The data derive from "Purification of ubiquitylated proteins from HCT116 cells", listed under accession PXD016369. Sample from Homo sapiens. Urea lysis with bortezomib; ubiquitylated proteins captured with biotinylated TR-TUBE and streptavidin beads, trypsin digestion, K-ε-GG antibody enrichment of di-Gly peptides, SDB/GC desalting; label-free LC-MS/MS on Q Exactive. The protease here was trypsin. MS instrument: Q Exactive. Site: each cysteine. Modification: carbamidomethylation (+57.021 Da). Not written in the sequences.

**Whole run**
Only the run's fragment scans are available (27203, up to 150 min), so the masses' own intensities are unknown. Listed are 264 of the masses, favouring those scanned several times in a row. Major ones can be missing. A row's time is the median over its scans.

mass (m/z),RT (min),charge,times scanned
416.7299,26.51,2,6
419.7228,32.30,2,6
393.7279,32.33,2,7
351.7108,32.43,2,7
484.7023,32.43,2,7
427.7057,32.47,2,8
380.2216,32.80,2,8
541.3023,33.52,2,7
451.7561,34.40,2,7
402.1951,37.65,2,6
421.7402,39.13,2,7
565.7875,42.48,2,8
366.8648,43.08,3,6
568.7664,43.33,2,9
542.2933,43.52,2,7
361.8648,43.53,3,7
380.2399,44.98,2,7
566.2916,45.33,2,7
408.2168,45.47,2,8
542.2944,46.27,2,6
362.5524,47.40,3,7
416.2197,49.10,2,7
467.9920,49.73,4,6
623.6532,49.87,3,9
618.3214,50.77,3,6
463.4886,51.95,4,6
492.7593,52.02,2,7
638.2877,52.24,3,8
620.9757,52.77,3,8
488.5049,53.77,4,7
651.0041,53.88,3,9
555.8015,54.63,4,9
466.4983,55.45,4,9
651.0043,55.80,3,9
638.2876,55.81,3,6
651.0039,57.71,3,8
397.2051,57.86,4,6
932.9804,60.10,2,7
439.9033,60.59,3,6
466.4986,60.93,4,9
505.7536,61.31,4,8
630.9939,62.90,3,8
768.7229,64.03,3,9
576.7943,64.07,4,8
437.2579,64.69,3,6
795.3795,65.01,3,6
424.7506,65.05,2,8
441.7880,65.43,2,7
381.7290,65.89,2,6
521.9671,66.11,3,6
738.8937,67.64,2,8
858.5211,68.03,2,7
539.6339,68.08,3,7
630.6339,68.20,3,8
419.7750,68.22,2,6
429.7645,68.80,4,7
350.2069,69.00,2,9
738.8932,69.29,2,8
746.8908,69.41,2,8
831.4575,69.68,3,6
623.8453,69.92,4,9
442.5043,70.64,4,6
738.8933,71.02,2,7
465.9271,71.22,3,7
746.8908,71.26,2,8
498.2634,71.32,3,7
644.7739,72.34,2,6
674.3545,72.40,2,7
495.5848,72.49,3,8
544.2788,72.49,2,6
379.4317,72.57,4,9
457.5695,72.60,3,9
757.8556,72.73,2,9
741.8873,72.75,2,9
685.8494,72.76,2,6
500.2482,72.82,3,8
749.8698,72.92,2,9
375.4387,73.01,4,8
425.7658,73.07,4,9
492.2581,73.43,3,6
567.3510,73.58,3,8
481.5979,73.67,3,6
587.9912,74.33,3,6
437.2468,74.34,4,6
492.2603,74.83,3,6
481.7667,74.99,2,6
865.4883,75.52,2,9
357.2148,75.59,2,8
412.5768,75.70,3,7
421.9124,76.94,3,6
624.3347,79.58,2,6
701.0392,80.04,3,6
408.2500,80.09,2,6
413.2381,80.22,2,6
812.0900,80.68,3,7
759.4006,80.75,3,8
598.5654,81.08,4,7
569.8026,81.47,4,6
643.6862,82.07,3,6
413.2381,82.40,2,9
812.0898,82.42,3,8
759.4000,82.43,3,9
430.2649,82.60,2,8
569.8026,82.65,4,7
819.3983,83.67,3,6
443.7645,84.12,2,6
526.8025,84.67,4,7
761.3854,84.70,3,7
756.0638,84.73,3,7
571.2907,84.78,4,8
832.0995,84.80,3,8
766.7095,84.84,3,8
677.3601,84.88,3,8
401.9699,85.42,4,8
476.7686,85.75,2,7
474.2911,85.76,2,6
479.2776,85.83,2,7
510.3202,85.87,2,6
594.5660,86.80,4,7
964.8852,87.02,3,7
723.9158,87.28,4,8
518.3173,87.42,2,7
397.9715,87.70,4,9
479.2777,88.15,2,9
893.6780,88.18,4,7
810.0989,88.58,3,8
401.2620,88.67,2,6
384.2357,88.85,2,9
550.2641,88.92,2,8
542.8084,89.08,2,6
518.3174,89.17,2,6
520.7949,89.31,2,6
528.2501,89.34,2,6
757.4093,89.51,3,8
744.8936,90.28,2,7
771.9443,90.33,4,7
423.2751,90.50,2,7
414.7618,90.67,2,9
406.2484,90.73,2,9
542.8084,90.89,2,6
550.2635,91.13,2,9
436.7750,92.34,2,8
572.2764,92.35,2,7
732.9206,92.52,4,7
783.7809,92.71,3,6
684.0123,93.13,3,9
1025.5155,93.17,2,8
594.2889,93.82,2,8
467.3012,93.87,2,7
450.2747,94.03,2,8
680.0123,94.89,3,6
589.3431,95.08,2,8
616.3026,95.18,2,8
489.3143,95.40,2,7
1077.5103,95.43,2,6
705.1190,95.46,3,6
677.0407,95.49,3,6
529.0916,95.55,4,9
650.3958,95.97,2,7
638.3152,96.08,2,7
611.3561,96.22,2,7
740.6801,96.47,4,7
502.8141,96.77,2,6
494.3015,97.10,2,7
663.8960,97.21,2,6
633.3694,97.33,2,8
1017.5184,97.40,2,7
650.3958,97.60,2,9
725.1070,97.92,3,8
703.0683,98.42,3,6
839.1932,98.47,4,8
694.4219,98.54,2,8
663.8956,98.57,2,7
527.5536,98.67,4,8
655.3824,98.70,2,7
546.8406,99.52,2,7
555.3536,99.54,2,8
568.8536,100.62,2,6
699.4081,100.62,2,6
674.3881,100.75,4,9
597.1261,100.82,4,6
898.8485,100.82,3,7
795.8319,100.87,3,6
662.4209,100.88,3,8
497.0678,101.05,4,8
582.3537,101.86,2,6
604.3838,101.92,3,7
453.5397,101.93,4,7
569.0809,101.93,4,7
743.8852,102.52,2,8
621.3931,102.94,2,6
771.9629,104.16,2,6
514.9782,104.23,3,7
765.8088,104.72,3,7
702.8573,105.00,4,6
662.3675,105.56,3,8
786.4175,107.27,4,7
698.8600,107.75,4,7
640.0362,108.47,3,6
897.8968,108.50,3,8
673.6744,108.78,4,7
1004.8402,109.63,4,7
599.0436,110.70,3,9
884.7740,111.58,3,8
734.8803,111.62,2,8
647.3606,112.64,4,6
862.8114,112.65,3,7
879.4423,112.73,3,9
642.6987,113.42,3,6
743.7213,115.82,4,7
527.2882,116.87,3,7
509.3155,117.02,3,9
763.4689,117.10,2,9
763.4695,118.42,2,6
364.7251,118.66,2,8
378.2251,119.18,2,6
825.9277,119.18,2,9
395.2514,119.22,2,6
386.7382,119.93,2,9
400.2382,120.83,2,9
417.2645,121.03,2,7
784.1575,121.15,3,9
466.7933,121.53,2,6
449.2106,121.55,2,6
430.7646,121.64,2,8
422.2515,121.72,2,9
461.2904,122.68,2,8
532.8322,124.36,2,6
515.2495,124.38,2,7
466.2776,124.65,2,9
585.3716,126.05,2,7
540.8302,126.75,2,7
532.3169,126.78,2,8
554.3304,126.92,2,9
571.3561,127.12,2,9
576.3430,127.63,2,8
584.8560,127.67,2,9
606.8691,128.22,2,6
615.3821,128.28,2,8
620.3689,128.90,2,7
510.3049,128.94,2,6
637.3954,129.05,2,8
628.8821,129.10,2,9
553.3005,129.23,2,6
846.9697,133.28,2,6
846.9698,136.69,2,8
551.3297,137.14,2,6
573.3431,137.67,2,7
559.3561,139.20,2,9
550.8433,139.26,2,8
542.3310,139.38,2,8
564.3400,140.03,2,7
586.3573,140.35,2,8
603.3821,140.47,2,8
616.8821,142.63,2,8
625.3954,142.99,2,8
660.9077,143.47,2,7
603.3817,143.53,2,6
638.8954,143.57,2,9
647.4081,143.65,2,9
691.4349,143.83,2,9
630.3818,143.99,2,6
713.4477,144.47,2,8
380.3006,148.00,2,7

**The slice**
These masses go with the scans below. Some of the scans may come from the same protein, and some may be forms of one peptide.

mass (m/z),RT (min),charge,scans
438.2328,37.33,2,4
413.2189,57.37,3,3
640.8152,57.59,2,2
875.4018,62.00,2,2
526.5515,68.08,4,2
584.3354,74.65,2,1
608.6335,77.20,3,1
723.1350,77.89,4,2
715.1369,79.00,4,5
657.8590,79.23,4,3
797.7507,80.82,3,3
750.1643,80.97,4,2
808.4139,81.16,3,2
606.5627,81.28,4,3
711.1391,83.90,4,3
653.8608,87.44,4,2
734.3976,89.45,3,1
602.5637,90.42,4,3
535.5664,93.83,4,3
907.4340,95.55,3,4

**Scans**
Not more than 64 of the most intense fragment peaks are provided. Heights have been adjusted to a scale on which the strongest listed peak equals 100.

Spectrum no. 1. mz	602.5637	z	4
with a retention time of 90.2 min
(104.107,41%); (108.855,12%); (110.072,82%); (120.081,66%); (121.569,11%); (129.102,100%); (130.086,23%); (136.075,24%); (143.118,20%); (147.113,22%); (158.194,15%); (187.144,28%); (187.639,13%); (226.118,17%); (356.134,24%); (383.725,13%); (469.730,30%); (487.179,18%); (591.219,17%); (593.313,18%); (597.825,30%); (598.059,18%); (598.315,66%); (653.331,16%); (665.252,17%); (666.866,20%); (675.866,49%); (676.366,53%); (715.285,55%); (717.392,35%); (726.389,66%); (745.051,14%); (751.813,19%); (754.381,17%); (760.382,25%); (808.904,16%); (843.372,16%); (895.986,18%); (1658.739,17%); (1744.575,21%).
Peaks accounted for: 129.10 [y1-18], 110.07 [H immonium], 726.39 [y14^2], 120.08 [F immonium], 715.29 [b5], 676.37 [y13^2 iso1], 675.87 [y13^2], 717.39 [y14-18^2], 469.73 [b7-18^2], 597.83 [y11^2], 356.13 [b2], 130.09 [y1-17], 147.11 [y1], 666.87 [y13-18^2], 598.06 [p-18^4], 487.18 [b3], 895.99 [y17-17^2], 754.38 [b20^3], 843.37 [b6]
What it could be:
  HW(+31.99)MLDKLTGVFAPRPSTGPHK	40%
Source protein: Small ribosomal subunit protein eS4, X isoform (RPS4X, P62701) (or a close relative), if the peptide is right

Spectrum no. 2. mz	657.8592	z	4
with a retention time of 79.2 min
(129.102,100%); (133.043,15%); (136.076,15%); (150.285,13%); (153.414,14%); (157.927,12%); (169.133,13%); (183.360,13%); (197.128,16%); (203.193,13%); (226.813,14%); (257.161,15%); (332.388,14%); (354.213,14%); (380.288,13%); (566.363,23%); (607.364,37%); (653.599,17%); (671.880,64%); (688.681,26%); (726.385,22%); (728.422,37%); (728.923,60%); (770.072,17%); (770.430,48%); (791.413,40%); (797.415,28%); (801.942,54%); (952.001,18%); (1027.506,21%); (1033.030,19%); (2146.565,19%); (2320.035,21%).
Peaks accounted for: 671.88 [y11^2], 728.92 [y12^2 iso1], 801.94 [y13^2], 791.41 [y20^3], 607.36 [y10^2], 728.42 [y12^2], 797.42 [b8], 566.36 [b6], 726.39 [b7], 952.00 [y16^2], 653.60 [p-17^4], 133.04 [C(cam) immonium], 257.16 [b3], 354.21 [b4]
What it could be:
  AGKPVICATQM(+15.99)LESMIKKPRPTR	90%
Source protein: Pyruvate kinase PKM (PKM, P14618)

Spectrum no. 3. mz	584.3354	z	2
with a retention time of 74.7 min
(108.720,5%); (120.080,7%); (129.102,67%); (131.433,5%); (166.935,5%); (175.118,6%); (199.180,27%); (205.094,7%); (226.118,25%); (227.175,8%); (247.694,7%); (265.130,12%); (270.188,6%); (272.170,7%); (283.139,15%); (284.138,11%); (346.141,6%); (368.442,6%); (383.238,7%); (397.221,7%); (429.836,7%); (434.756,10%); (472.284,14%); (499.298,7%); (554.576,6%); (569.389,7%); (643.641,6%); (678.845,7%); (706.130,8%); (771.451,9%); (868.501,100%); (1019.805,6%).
Peaks accounted for: 868.50 [y7], 283.14 [b3-17], 472.28 [y4], 434.76 [y7^2], 771.45 [y6], 272.17 [y2], 397.22 [b4], 175.12 [y1]
What it could be:
  GNKPWISLPR	85%
Source protein: Small ribosomal subunit protein eS4, X isoform (RPS4X, P62701) (or a close relative)

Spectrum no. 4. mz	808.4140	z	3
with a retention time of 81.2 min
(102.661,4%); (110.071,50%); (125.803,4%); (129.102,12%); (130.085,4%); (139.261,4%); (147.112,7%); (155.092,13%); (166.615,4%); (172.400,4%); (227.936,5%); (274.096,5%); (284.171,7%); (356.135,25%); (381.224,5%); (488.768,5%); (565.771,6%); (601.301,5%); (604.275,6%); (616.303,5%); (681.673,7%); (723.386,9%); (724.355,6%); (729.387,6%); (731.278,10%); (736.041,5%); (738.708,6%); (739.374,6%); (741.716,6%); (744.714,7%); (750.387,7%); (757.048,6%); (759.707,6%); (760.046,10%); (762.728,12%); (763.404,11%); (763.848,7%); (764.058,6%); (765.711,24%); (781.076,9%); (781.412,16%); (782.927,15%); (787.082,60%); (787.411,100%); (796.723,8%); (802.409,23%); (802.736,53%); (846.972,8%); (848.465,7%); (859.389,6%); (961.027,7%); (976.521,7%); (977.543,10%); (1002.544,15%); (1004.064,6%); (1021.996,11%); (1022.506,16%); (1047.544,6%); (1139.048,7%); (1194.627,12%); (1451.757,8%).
Peaks accounted for: 787.41 [p-64^3 iso1], 787.08 [p-64^3], 802.74 [p-17^3], 110.07 [H immonium], 356.14 [b2], 802.41 [p-18^3], 1022.51 [b18^2 iso1], 782.93 [y15^2], 762.73 [y20^3], 1194.63 [y11], 129.10 [y1-18], 1022.00 [b18^2], 731.28 [b5], 723.39 [y7], 1451.76 [y14], 846.97 [y16^2], 1139.05 [b20^2], 976.52 [y9], 961.03 [y18^2], 284.17 [y2], 147.11 [y1], 859.39 [b6], 565.77 [b9^2], 724.36 [b12^2], 488.77 [y9^2], 381.22 [y3], 130.09 [y1-17]
What it could be:
  HW(+31.99)M(+15.99)LDKLTGVFAPRPSTGPHK	90%
Source protein: Small ribosomal subunit protein eS4, X isoform (RPS4X, P62701) (or a close relative)

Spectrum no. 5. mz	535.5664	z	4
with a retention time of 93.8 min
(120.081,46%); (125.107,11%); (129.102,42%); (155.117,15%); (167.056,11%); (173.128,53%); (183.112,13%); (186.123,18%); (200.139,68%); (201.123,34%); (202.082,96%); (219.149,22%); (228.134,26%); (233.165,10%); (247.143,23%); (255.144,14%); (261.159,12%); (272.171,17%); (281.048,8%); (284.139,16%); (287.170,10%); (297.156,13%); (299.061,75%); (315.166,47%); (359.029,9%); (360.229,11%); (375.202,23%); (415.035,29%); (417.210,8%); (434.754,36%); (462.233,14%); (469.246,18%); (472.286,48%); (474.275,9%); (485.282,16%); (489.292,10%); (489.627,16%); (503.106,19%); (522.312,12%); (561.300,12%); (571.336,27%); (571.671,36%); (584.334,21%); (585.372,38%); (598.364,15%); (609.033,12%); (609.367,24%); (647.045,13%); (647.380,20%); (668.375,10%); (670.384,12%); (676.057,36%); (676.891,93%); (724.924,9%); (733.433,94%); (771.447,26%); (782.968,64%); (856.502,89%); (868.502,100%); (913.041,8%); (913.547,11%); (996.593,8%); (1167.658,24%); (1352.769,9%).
Relative to scan 3, the neutral mass is about 971.58 Da heavier. Shared peaks include that scan's y2, y4, y6, y7 and y7^2.
Peaks accounted for: 868.50 [y7], 202.08 [internal-SN], 733.43 [y13^2], 676.89 [y12^2], 856.50 [y15^2], 782.97 [y14^2], 173.13 [a2], 472.29 [y4], 315.17 [b3], 120.08 [F immonium], 585.37 [y5], 676.06 [y18^3], 434.75 [y7^2], 571.67 [y15^3 iso1], 201.12 [b2], 571.34 [y15^3], 771.45 [y6], 228.13 [y4-17^2], 609.37 [y16^3 iso1], 1167.66 [y10], 375.20 [internal-NIF], 247.14 [internal-FV], 219.15 [internal-FV-28], 584.33 [y10^2], 647.38 [y17^3 iso1], 186.12 [internal-GK], 272.17 [y2], 284.14 [internal-PW], 489.63 [y13^3 iso1], 255.14 [y2-17], 462.23 [internal-SNIF], 183.11 [b2-18], 647.05 [y17^3], 297.16 [b3-18], 609.03 [y16^3], 522.31 [y14^3], 261.16 [internal-IF], 913.55 [y16^2 iso1], 360.23 [internal-IFV], 668.38 [y12-17^2], 287.17 [a3], 489.29 [y13^3], 233.17 [internal-IF-28], 1352.77 [y12], 724.92 [y13-17^2], 913.04 [y16^2], 996.59 [y8]
What it could be:
  LSNIFVIGKGNKPWISLPR	99%
Source protein: Small ribosomal subunit protein eS4, X isoform (RPS4X, P62701)

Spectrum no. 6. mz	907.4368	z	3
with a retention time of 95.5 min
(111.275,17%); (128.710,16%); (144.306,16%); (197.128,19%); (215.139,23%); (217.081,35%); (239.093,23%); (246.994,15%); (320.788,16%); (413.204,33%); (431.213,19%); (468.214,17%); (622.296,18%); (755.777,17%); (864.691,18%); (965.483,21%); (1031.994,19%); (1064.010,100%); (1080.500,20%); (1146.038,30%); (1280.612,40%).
Peaks accounted for: 1064.01 [y18^2], 1280.61 [y10], 217.08 [b2], 413.20 [b4-18], 215.14 [internal-IT], 965.48 [y7], 1080.50 [y8], 197.13 [internal-IT-18], 431.21 [b4], 622.30 [y5]
What it could be:
  TDITYPAGFM(+15.99)DVISIDK(+114.04)TGENFR	90%
Source protein: Small ribosomal subunit protein eS4, X isoform (RPS4X, P62701)

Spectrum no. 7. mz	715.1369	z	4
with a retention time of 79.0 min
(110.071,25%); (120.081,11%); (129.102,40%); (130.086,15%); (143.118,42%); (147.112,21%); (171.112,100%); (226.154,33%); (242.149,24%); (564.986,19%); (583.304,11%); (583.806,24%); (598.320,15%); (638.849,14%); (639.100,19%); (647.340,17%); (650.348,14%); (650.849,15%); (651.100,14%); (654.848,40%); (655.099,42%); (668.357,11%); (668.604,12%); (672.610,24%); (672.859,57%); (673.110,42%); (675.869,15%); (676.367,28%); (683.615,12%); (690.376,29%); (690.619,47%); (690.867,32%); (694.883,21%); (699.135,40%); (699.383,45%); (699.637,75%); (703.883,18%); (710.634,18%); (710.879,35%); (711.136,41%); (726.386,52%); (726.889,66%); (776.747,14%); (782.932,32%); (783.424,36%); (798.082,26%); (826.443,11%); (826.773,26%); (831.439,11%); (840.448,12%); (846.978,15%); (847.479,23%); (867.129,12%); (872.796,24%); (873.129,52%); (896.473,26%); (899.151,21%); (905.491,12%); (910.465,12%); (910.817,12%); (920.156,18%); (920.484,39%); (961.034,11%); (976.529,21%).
Against scan 4, the neutral mass is about 434.30 Da heavier. Shared peaks include scan 4's y1, y9, y16^2 and y18^2.
Peaks accounted for: 171.11 [b2], 699.64 [p-64^4 iso2], 726.89 [y14^2 iso1], 672.86 [y24^4 iso1], 873.13 [y23^3 iso1], 726.39 [y14^2], 699.38 [p-64^4 iso1], 143.12 [a2], 673.11 [y24^4 iso2], 655.10 [y23^4 iso1], 129.10 [y1-18], 699.14 [p-64^4], 654.85 [y23^4], 920.48 [y25^3 iso1], 710.88 [p-17^4], 826.77 [b23^3 iso1], 896.47 [y24^3], 110.07 [H immonium], 242.15 [b3], 872.80 [y23^3], 672.61 [y24^4], 847.48 [y16^2 iso1], 976.53 [y9], 694.88 [b12-18^2], 147.11 [y1], 564.99 [y16^3], 703.88 [b12^2], 710.63 [p-18^4], 920.16 [y25^3], 647.34 [b11^2], 675.87 [y13^2], 846.98 [y16^2], 130.09 [y1-17], 840.45 [y22^3], 961.03 [y18^2], 120.08 [F immonium], 826.44 [b23^3]
What it could be:
  VAAPKHWM(+15.99)LDKLTGVFAPRPSTGPHK	98%
Source protein: Small ribosomal subunit protein eS4, X isoform (RPS4X, P62701) (or a close relative)

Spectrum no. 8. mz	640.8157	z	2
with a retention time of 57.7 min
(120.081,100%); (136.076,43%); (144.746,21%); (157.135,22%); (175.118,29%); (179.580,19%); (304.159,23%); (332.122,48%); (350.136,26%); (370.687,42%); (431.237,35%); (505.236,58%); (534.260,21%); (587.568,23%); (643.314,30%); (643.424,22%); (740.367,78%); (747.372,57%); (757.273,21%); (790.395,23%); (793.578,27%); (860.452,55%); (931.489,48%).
Peaks accounted for: 120.08 [F immonium], 505.24 [y4], 747.37 [y5], 860.45 [y6], 332.12 [b3-18], 931.49 [y7], 175.12 [y1], 350.14 [b3], 304.16 [y2], 534.26 [b5]
What it could be:
  DSFALK(+114.04)SNER	99%
Source protein: Kinesin-like protein KIF20A (KIF20A, O95235)

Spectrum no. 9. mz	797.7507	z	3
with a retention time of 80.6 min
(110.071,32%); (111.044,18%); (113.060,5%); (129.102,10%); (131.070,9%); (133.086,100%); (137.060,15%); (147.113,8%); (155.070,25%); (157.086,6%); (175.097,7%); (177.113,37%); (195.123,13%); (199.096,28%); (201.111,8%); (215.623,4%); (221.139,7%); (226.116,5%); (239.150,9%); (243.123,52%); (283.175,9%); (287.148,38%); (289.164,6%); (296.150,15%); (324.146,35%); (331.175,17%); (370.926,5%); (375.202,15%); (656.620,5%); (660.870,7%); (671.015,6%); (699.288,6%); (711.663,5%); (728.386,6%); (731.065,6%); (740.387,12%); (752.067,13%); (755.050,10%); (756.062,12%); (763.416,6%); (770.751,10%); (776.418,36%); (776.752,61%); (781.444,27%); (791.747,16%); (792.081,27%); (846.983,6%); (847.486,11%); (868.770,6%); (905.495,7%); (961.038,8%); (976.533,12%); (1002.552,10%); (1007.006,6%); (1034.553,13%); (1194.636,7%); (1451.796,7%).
Compared with scan 4, the neutral mass is about 31.99 Da lighter. The peaks in common include scan 4's y1, y9, y11, y16^2 and y18^2. Moved by the same mass, divided by the ion's charge: scan 4's b2 to 324.15, b5 to 699.29, y20^3 to 752.07.
Peaks accounted for: 776.75 [p-64^3 iso1], 776.42 [p-64^3], 324.15 [b2], 110.07 [H immonium], 792.08 [p-17^3], 791.75 [p-18^3], 296.15 [a2], 375.20 [internal-GVFA], 752.07 [y20^3], 1034.55 [y19^2], 976.53 [y9], 847.49 [y16^2 iso1], 129.10 [y1-18], 1002.55 [y19-64^2], 961.04 [y18^2], 147.11 [y1], 1194.64 [y11], 846.98 [y16^2], 699.29 [b5]
What it could be:
  HWM(+15.99)LDKLTGVFAPRPSTGPHK	90%
Source protein: Small ribosomal subunit protein eS4, X isoform (RPS4X, P62701) (or a close relative)

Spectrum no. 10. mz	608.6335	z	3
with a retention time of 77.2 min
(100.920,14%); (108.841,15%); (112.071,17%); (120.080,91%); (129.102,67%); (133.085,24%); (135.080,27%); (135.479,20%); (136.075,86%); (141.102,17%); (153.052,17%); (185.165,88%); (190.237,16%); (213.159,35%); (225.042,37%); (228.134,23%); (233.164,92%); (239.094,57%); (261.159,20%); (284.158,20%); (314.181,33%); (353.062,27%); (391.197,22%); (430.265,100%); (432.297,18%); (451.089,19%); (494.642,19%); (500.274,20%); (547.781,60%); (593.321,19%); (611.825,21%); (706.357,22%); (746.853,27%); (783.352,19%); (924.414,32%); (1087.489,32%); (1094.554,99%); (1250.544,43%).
Peaks accounted for: 430.27 [y4], 233.16 [a2], 120.08 [F immonium], 136.08 [Y immonium], 129.10 [y1-18], 1250.54 [y10], 314.18 [b3-18], 924.41 [y8], 1087.49 [y9], 746.85 [y11^2], 261.16 [b2], 284.16 [internal-PSV], 593.32 [y5]
What it could be:
  LFAK(+114.04)YYDDTYPSVK	99%
Source protein: Coatomer subunit zeta-1 (COPZ1, P61923)

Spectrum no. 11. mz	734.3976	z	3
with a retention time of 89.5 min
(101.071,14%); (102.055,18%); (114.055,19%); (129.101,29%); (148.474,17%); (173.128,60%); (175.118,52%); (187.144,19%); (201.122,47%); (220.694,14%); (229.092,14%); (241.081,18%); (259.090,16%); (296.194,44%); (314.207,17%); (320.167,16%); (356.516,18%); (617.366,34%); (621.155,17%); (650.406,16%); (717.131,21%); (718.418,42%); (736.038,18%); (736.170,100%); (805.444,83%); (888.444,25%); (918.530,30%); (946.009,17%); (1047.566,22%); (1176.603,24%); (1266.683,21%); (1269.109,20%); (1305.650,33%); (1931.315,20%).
Peaks accounted for: 805.44 [y6], 173.13 [a2], 175.12 [y1], 201.12 [b2], 296.19 [b3-18], 718.42 [y5], 617.37 [y4], 1305.65 [y10], 918.53 [y7], 1176.60 [y9], 1047.57 [y8], 102.06 [E immonium], 241.08 [internal-EE-18], 314.21 [b3], 259.09 [internal-EE], 229.09 [internal-NGG], 101.07 [Q immonium]
What it could be:
  LSLLNGGLQEEELSTSLK(+114.04)R	99%
Source protein: Kinesin-like protein KIF20A (KIF20A, O95235)

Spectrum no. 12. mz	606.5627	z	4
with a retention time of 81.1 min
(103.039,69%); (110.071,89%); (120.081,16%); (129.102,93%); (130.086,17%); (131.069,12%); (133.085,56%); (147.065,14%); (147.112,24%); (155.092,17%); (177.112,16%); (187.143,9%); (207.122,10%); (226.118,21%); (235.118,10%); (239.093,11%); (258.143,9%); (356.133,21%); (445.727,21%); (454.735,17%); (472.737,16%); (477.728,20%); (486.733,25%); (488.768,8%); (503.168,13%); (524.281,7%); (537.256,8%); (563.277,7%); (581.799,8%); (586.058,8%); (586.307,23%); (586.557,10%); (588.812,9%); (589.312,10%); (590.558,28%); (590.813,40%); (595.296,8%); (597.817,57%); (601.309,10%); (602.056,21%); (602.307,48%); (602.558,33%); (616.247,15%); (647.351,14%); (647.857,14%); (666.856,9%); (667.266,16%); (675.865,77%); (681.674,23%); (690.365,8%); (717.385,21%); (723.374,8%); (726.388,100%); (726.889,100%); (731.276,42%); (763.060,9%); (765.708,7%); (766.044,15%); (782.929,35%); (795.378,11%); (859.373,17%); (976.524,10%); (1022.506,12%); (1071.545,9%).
The same neutral mass as scan 4, at another charge and at about the same time. Recurring here: that scan's b2, b5, b6, y1, y7, y9, y9^2 and y15^2.
Peaks accounted for: 726.89 [y14^2 iso1], 726.39 [y14^2], 129.10 [y1-18], 110.07 [H immonium], 675.87 [y13^2], 597.82 [y11^2], 602.31 [p-17^4], 731.28 [b5], 590.81 [p-64^4 iso1], 782.93 [y15^2], 602.56 [p-17^4 iso1], 590.56 [p-64^4], 486.73 [b7^2], 147.11 [y1], 681.67 [b18^3], 356.13 [b2], 717.39 [y14-18^2], 602.06 [p-18^4], 477.73 [b7-18^2], 130.09 [y1-17], 859.37 [b6], 120.08 [F immonium], 616.25 [b4], 647.86 [y12^2 iso1], 647.35 [y12^2], 503.17 [b3], 795.38 [b6-64], 207.12 [internal-PH-28], 235.12 [internal-PH], 589.31 [y11-17^2], 976.52 [y9], 258.14 [internal-TGV], 666.86 [y13-18^2], 588.81 [y11-18^2], 723.37 [y7], 537.26 [b8^2], 488.77 [y9^2], 524.28 [y10^2]
What it could be:
  HW(+31.99)M(+15.99)LDKLTGVFAPRPSTGPHK	90%
Source protein: Small ribosomal subunit protein eS4, X isoform (RPS4X, P62701) (or a close relative)

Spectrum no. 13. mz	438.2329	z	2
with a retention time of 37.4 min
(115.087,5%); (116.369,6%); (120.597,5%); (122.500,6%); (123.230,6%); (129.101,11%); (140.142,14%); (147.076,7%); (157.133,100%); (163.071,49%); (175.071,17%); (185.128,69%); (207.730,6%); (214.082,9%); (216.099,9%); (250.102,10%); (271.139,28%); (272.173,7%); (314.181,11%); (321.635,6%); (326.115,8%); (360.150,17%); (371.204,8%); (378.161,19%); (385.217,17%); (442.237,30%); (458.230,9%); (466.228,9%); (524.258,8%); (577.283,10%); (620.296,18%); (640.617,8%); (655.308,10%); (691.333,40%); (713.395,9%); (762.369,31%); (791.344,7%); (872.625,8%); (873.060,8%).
Peaks accounted for: 157.13 [a2], 185.13 [b2], 163.07 [y2], 691.33 [y6], 762.37 [y7], 442.24 [internal-AK(+114.04)Q], 378.16 [y4], 620.30 [y5], 175.07 [internal-SS], 385.22 [internal-AAK(+114.04)], 360.15 [y4-18], 314.18 [internal-AK(+114.04)], 250.10 [y3], 216.10 [internal-QS], 713.40 [b6], 371.20 [internal-K(+114.04)Q], 147.08 [internal-SS-28]
What it could be:
  LAAK(+114.04)QSSG	99%
Source protein: Small ribosomal subunit protein eS4, X isoform (RPS4X, P62701) (or a close relative)

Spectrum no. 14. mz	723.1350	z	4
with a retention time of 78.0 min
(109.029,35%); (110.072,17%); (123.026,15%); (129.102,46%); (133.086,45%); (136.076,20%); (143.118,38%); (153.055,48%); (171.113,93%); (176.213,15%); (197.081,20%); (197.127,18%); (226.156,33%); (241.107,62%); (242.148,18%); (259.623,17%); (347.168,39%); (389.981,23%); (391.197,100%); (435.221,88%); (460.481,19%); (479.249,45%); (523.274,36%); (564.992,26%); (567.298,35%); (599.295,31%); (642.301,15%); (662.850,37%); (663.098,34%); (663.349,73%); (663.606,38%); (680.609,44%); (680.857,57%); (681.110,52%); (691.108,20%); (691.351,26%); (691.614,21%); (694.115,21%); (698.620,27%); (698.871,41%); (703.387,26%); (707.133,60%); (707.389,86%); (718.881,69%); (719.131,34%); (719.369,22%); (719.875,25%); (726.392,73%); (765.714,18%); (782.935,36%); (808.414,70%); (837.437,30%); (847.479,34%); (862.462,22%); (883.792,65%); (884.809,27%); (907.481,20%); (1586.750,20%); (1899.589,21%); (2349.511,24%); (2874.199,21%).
Peaks accounted for: 171.11 [b2], 707.39 [p-64^4 iso1], 726.39 [y14^2], 663.35 [b11^2], 808.41 [y21^3], 718.88 [p-17^4], 707.13 [p-64^4], 680.86 [y24^4 iso1], 681.11 [y24^4 iso2], 129.10 [y1-18], 680.61 [y24^4], 143.12 [a2], 662.85 [y23^4], 782.94 [y15^2], 719.13 [p-17^4 iso1], 663.10 [y23^4 iso1], 599.30 [b10^2], 564.99 [y16^3], 719.88 [b12^2], 862.46 [y8-17], 242.15 [b3], 110.07 [H immonium]
What it could be:
  VAAPKHW(+31.99)M(+15.99)LDKLTGVFAPRPSTGPHK	30%
  VAAPKH(+15.99)W(+31.99)MLDKLTGVFAPRPSTGPHK	5%
The fragments leave the site open.
Source protein: Small ribosomal subunit protein eS4, X isoform (RPS4X, P62701) (or a close relative), if the peptide is right

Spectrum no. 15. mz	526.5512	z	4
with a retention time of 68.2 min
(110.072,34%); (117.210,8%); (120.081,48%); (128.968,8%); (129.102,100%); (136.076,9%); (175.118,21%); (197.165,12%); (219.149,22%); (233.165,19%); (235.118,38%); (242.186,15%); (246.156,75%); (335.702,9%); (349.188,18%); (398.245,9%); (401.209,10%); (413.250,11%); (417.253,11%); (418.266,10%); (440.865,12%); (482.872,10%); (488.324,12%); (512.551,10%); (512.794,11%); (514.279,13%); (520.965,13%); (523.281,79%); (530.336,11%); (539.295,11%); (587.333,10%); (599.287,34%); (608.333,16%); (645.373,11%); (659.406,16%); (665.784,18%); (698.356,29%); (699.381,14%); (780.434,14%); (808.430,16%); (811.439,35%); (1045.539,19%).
Peaks accounted for: 523.28 [y9^2], 246.16 [y2], 120.08 [F immonium], 235.12 [internal-PH], 811.44 [y7], 110.07 [H immonium], 599.29 [y5], 698.36 [y6], 175.12 [y1], 1045.54 [y9], 349.19 [y9^3], 608.33 [y11^2], 808.43 [y14^2], 242.19 [b2], 514.28 [y9-18^2], 488.32 [b4], 539.30 [y14^3], 413.25 [internal-K(+114.04)GI]
What it could be:
  KIFVGTK(+114.04)GIPHLVTHDAR	99%
Source protein: Small ribosomal subunit protein eS4, X isoform (RPS4X, P62701)

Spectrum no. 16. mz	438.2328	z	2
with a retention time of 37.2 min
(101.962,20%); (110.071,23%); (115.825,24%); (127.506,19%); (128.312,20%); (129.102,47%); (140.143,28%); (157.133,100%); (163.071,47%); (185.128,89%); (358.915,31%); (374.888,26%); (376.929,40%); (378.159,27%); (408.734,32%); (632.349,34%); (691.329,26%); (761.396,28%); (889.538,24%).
Same precursor as scan 13 and at about the same time. The peaks in common include that scan's b2, y2, y4 and y6.
Peaks accounted for: 157.13 [a2], 185.13 [b2], 163.07 [y2], 378.16 [y4], 691.33 [y6]
What it could be:
  LAAK(+114.04)QSSG	90%
Source protein: Small ribosomal subunit protein eS4, X isoform (RPS4X, P62701) (or a close relative)

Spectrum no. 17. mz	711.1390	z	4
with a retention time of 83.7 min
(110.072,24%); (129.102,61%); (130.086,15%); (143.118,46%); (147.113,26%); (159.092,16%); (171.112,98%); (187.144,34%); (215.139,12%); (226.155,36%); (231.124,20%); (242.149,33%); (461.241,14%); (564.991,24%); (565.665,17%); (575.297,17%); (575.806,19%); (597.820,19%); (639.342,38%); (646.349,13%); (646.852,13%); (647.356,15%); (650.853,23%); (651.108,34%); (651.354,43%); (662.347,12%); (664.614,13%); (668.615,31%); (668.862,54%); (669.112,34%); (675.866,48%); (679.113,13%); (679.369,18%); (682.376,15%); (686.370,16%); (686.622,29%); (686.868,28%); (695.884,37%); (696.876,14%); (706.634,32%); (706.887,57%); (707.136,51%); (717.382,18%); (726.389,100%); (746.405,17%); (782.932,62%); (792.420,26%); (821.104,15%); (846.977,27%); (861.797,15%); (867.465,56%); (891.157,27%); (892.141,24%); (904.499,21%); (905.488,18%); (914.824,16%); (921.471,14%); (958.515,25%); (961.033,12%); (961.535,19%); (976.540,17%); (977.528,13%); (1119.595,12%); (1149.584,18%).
Compared with scan 7, the neutral mass is about 15.99 Da lighter. The peaks in common include that scan's b2, b3, y1, y13^2, y14^2, y16^2, y16^3 and y18^2. Shifted by that mass, divided by the ion's charge: that scan's b11^2 to 639.34, b12^2 to 695.88, b23^3 to 821.10, y23^3 to 867.47, y23^4 to 650.85.
Peaks accounted for: 726.39 [y14^2], 171.11 [b2], 782.93 [y15^2], 129.10 [y1-18], 706.89 [p-17^4], 867.47 [y23^3], 668.86 [y24^4 iso1], 707.14 [p-17^4 iso1], 675.87 [y13^2], 143.12 [a2], 651.35 [y23^4 iso2], 639.34 [b11^2], 695.88 [b12^2], 226.16 [internal-PK], 651.11 [y23^4 iso1], 187.14 [internal-LT-28], 669.11 [y24^4 iso2], 242.15 [b3], 706.63 [p-18^4], 668.62 [y24^4], 686.62 [y25^4 iso1], 686.87 [y25^4 iso2], 846.98 [y16^2], 792.42 [y21^3], 147.11 [y1], 958.52 [y9-18], 110.07 [H immonium], 564.99 [y16^3], 650.85 [y23^4], 904.50 [y17^2], 961.54 [y18^2 iso1], 597.82 [y11^2], 1149.58 [b10], 717.38 [y14-18^2], 746.41 [b13^2], 575.30 [b10^2], 686.37 [y25^4], 914.82 [y25^3], 159.09 [W immonium], 821.10 [b23^3], 130.09 [y1-17], 647.36 [y12^2], 461.24 [b8^2], 921.47 [b8], 215.14 [internal-LT], 1119.60 [y20^2], 961.03 [y18^2]
What it could be:
  VAAPKHWMLDKLTGVFAPRPSTGPHK	99%
Source protein: Small ribosomal subunit protein eS4, X isoform (RPS4X, P62701) (or a close relative)

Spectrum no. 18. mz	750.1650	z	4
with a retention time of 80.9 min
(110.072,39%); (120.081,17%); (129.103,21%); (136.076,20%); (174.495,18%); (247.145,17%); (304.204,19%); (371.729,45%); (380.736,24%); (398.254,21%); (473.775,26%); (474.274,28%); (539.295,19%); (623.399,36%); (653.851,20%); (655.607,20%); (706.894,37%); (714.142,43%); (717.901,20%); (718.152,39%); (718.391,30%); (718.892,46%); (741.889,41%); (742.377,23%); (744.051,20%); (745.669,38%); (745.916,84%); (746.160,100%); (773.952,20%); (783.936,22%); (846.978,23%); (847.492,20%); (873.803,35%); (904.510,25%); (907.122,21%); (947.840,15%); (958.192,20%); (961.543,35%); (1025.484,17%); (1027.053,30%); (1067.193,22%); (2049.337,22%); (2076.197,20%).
Compared with scan 17, the neutral mass is about 156.10 Da heavier. Shared peaks include scan 17's y16^2 and y17^2. Moved by the same mass, divided by the ion's charge: that scan's b3 to 398.25 (b4 here), b12^2 to 773.95 (b13^2 here).
Peaks accounted for: 746.16 [p-17^4 iso1], 745.92 [p-17^4], 371.73 [b7-18^2], 110.07 [H immonium], 745.67 [p-18^4], 623.40 [b6], 474.27 [b8^2 iso1], 473.78 [b8^2], 904.51 [y17^2], 380.74 [b7^2], 846.98 [y16^2], 398.25 [b4], 129.10 [y1-18], 773.95 [b13^2], 539.30 [y5], 120.08 [F immonium], 947.84 [y26^3]
What it could be:
  RVAAPKHWMLDKLTGVFAPRPSTGPHK	90%
Source protein: Small ribosomal subunit protein eS4, X isoform (RPS4X, P62701) (or a close relative)

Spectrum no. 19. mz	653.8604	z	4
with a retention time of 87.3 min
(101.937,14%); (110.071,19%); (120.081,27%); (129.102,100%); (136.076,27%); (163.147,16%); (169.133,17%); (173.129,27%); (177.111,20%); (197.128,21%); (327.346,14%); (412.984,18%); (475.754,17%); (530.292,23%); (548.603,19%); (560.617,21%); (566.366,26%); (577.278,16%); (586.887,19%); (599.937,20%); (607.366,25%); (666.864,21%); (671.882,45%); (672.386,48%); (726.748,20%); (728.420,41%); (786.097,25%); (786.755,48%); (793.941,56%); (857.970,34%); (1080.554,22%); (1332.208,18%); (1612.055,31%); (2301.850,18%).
Against scan 2, this peptide measures about 16.00 Da lighter. The peaks in common include that scan's b6, y10^2, y11^2 and y12^2. Moved by the same mass, divided by the ion's charge: scan 2's y13^2 to 793.94, y20^3 to 786.10.
Peaks accounted for: 793.94 [y13^2], 672.39 [y11^2 iso1], 671.88 [y11^2], 728.42 [y12^2], 857.97 [y14^2], 120.08 [b3-18^2], 566.37 [b6], 607.37 [y10^2], 786.10 [y20^3], 177.11 [y4^3]
What it could be:
  AGKPVICATQMLESMIKKPRPTR	90%
Source protein: Pyruvate kinase PKM (PKM, P14618)

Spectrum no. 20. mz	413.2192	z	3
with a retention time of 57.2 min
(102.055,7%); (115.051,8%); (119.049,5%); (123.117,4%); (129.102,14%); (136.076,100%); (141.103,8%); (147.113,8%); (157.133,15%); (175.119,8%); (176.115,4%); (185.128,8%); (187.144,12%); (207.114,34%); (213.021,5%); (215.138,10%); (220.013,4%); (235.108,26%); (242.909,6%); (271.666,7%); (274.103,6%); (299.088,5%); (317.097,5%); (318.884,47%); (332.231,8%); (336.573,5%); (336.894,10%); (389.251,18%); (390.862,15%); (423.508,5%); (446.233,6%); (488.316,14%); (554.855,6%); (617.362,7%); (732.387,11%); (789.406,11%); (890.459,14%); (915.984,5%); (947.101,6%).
Peaks accounted for: 136.08 [Y immonium], 207.11 [a2], 235.11 [b2], 389.25 [y2], 157.13 [internal-AL-28], 890.46 [y7], 488.32 [y3], 129.10 [y1-18], 187.14 [internal-LT-28], 789.41 [y6], 732.39 [y5], 215.14 [internal-LT], 185.13 [internal-AL], 147.11 [y1], 102.06 [E immonium], 617.36 [y4], 274.10 [internal-TGD]
What it could be:
  YALTGDEVK(+114.04)K	99%
Source protein: Small ribosomal subunit protein eS4, X isoform (RPS4X, P62701) (or a close relative)

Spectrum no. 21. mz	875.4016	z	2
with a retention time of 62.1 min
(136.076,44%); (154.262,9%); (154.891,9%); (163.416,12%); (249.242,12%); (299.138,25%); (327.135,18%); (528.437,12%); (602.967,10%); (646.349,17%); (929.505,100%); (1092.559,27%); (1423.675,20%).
Peaks accounted for: 929.51 [y7], 136.08 [Y immonium], 1092.56 [y8], 299.14 [a2], 1423.68 [y11], 327.14 [b2], 646.35 [y4]
What it could be:
  YYDDTYPSVK(+114.04)EQK	80%
  YYDDTYPSVKEQK(+114.04)	5%
The fragments leave the site open.
Source protein: Coatomer subunit zeta-1 (COPZ1, P61923)

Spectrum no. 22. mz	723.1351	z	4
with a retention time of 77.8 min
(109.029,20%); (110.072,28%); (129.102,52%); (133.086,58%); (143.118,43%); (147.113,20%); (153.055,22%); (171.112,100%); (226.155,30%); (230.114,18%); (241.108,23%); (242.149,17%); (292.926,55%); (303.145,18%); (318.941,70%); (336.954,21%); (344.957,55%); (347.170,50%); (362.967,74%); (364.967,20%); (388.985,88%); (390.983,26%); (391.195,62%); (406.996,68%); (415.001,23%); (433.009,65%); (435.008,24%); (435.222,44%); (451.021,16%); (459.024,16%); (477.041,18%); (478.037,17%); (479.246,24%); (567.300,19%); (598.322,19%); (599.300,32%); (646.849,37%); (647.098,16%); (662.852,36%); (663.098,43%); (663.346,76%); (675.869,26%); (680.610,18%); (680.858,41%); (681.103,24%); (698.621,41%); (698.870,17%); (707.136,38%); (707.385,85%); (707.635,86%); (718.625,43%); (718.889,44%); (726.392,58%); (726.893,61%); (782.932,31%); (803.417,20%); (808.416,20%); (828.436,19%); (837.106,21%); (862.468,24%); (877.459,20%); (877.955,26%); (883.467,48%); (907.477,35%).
Peaks accounted for: 171.11 [b2], 707.64 [p-64^4 iso2], 707.39 [p-64^4 iso1], 663.35 [b11^2], 726.89 [y14^2 iso1], 726.39 [y14^2], 129.10 [y1-18], 883.47 [y23^3], 718.89 [p-17^4], 663.10 [y23^4 iso1], 143.12 [a2], 718.63 [p-18^4], 680.86 [y24^4 iso1], 707.14 [p-64^4], 662.85 [y23^4], 599.30 [b10^2], 782.93 [y15^2], 110.07 [H immonium], 675.87 [y13^2], 681.10 [y24^4 iso2], 862.47 [y8-17], 837.11 [b23^3], 147.11 [y1], 808.42 [y21^3], 680.61 [y24^4], 242.15 [b3]
What it could be:
  VAAPKHW(+31.99)M(+15.99)LDKLTGVFAPRPSTGPHK	30%
Source protein: Small ribosomal subunit protein eS4, X isoform (RPS4X, P62701) (or a close relative), if the peptide is right

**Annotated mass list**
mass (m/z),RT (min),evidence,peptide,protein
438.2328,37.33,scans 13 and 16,LAAK(+114.04)QSSG,RPS4X (or a close relative)
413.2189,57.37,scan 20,YALTGDEVK(+114.04)K,RPS4X (or a close relative)
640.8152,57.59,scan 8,DSFALK(+114.04)SNER,KIF20A
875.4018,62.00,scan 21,YYDDTYPSVK(+114.04)EQK (site uncertain),COPZ1
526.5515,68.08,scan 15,KIFVGTK(+114.04)GIPHLVTHDAR,RPS4X
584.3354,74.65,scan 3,GNKPWISLPR,RPS4X (or a close relative)
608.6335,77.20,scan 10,LFAK(+114.04)YYDDTYPSVK,COPZ1
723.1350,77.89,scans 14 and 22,VAAPKHW(+31.99)M(+15.99)LDKLTGVFAPRPSTGPHK (only a guess),"RPS4X (or a close relative), if the peptide is right"
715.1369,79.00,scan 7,VAAPKHWM(+15.99)LDKLTGVFAPRPSTGPHK,RPS4X (or a close relative)
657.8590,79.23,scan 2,AGKPVICATQM(+15.99)LESMIKKPRPTR,PKM
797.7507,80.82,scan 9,HWM(+15.99)LDKLTGVFAPRPSTGPHK,RPS4X (or a close relative)
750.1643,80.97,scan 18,RVAAPKHWMLDKLTGVFAPRPSTGPHK,RPS4X (or a close relative)
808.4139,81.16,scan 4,HW(+31.99)M(+15.99)LDKLTGVFAPRPSTGPHK,RPS4X (or a close relative)
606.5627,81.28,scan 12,HW(+31.99)M(+15.99)LDKLTGVFAPRPSTGPHK,RPS4X (or a close relative)
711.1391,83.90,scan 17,VAAPKHWMLDKLTGVFAPRPSTGPHK,RPS4X (or a close relative)
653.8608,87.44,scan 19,AGKPVICATQMLESMIKKPRPTR,PKM
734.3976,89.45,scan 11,LSLLNGGLQEEELSTSLK(+114.04)R,KIF20A
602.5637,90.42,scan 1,HW(+31.99)MLDKLTGVFAPRPSTGPHK (only a guess),"RPS4X (or a close relative), if the peptide is right"
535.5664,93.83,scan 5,LSNIFVIGKGNKPWISLPR,RPS4X
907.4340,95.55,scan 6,TDITYPAGFM(+15.99)DVISIDK(+114.04)TGENFR,RPS4X

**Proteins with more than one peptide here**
- Scans 3, 4, 5, 6, 7, 9, 12, 13, 15, 16, 17, 18 and 20: 9 peptides of Small ribosomal subunit protein eS4, X isoform (RPS4X, P62701). These scans cover residues 11-37, 54-63, 78-100, 128-145, 222-240 and 256-263 of its 263 residues. 6 of the peptides could also come from a close relative. Scans 1, 14 and 22 may belong here too.
- Scans 8 and 11: 2 peptides of Kinesin-like protein KIF20A (KIF20A, O95235). These scans cover residues 103-112 and 225-243 of its 890 residues.
- Scans 10 and 21: 2 peptides of Coatomer subunit zeta-1 (COPZ1, P61923). These scans cover residues 26-42 of its 177 residues.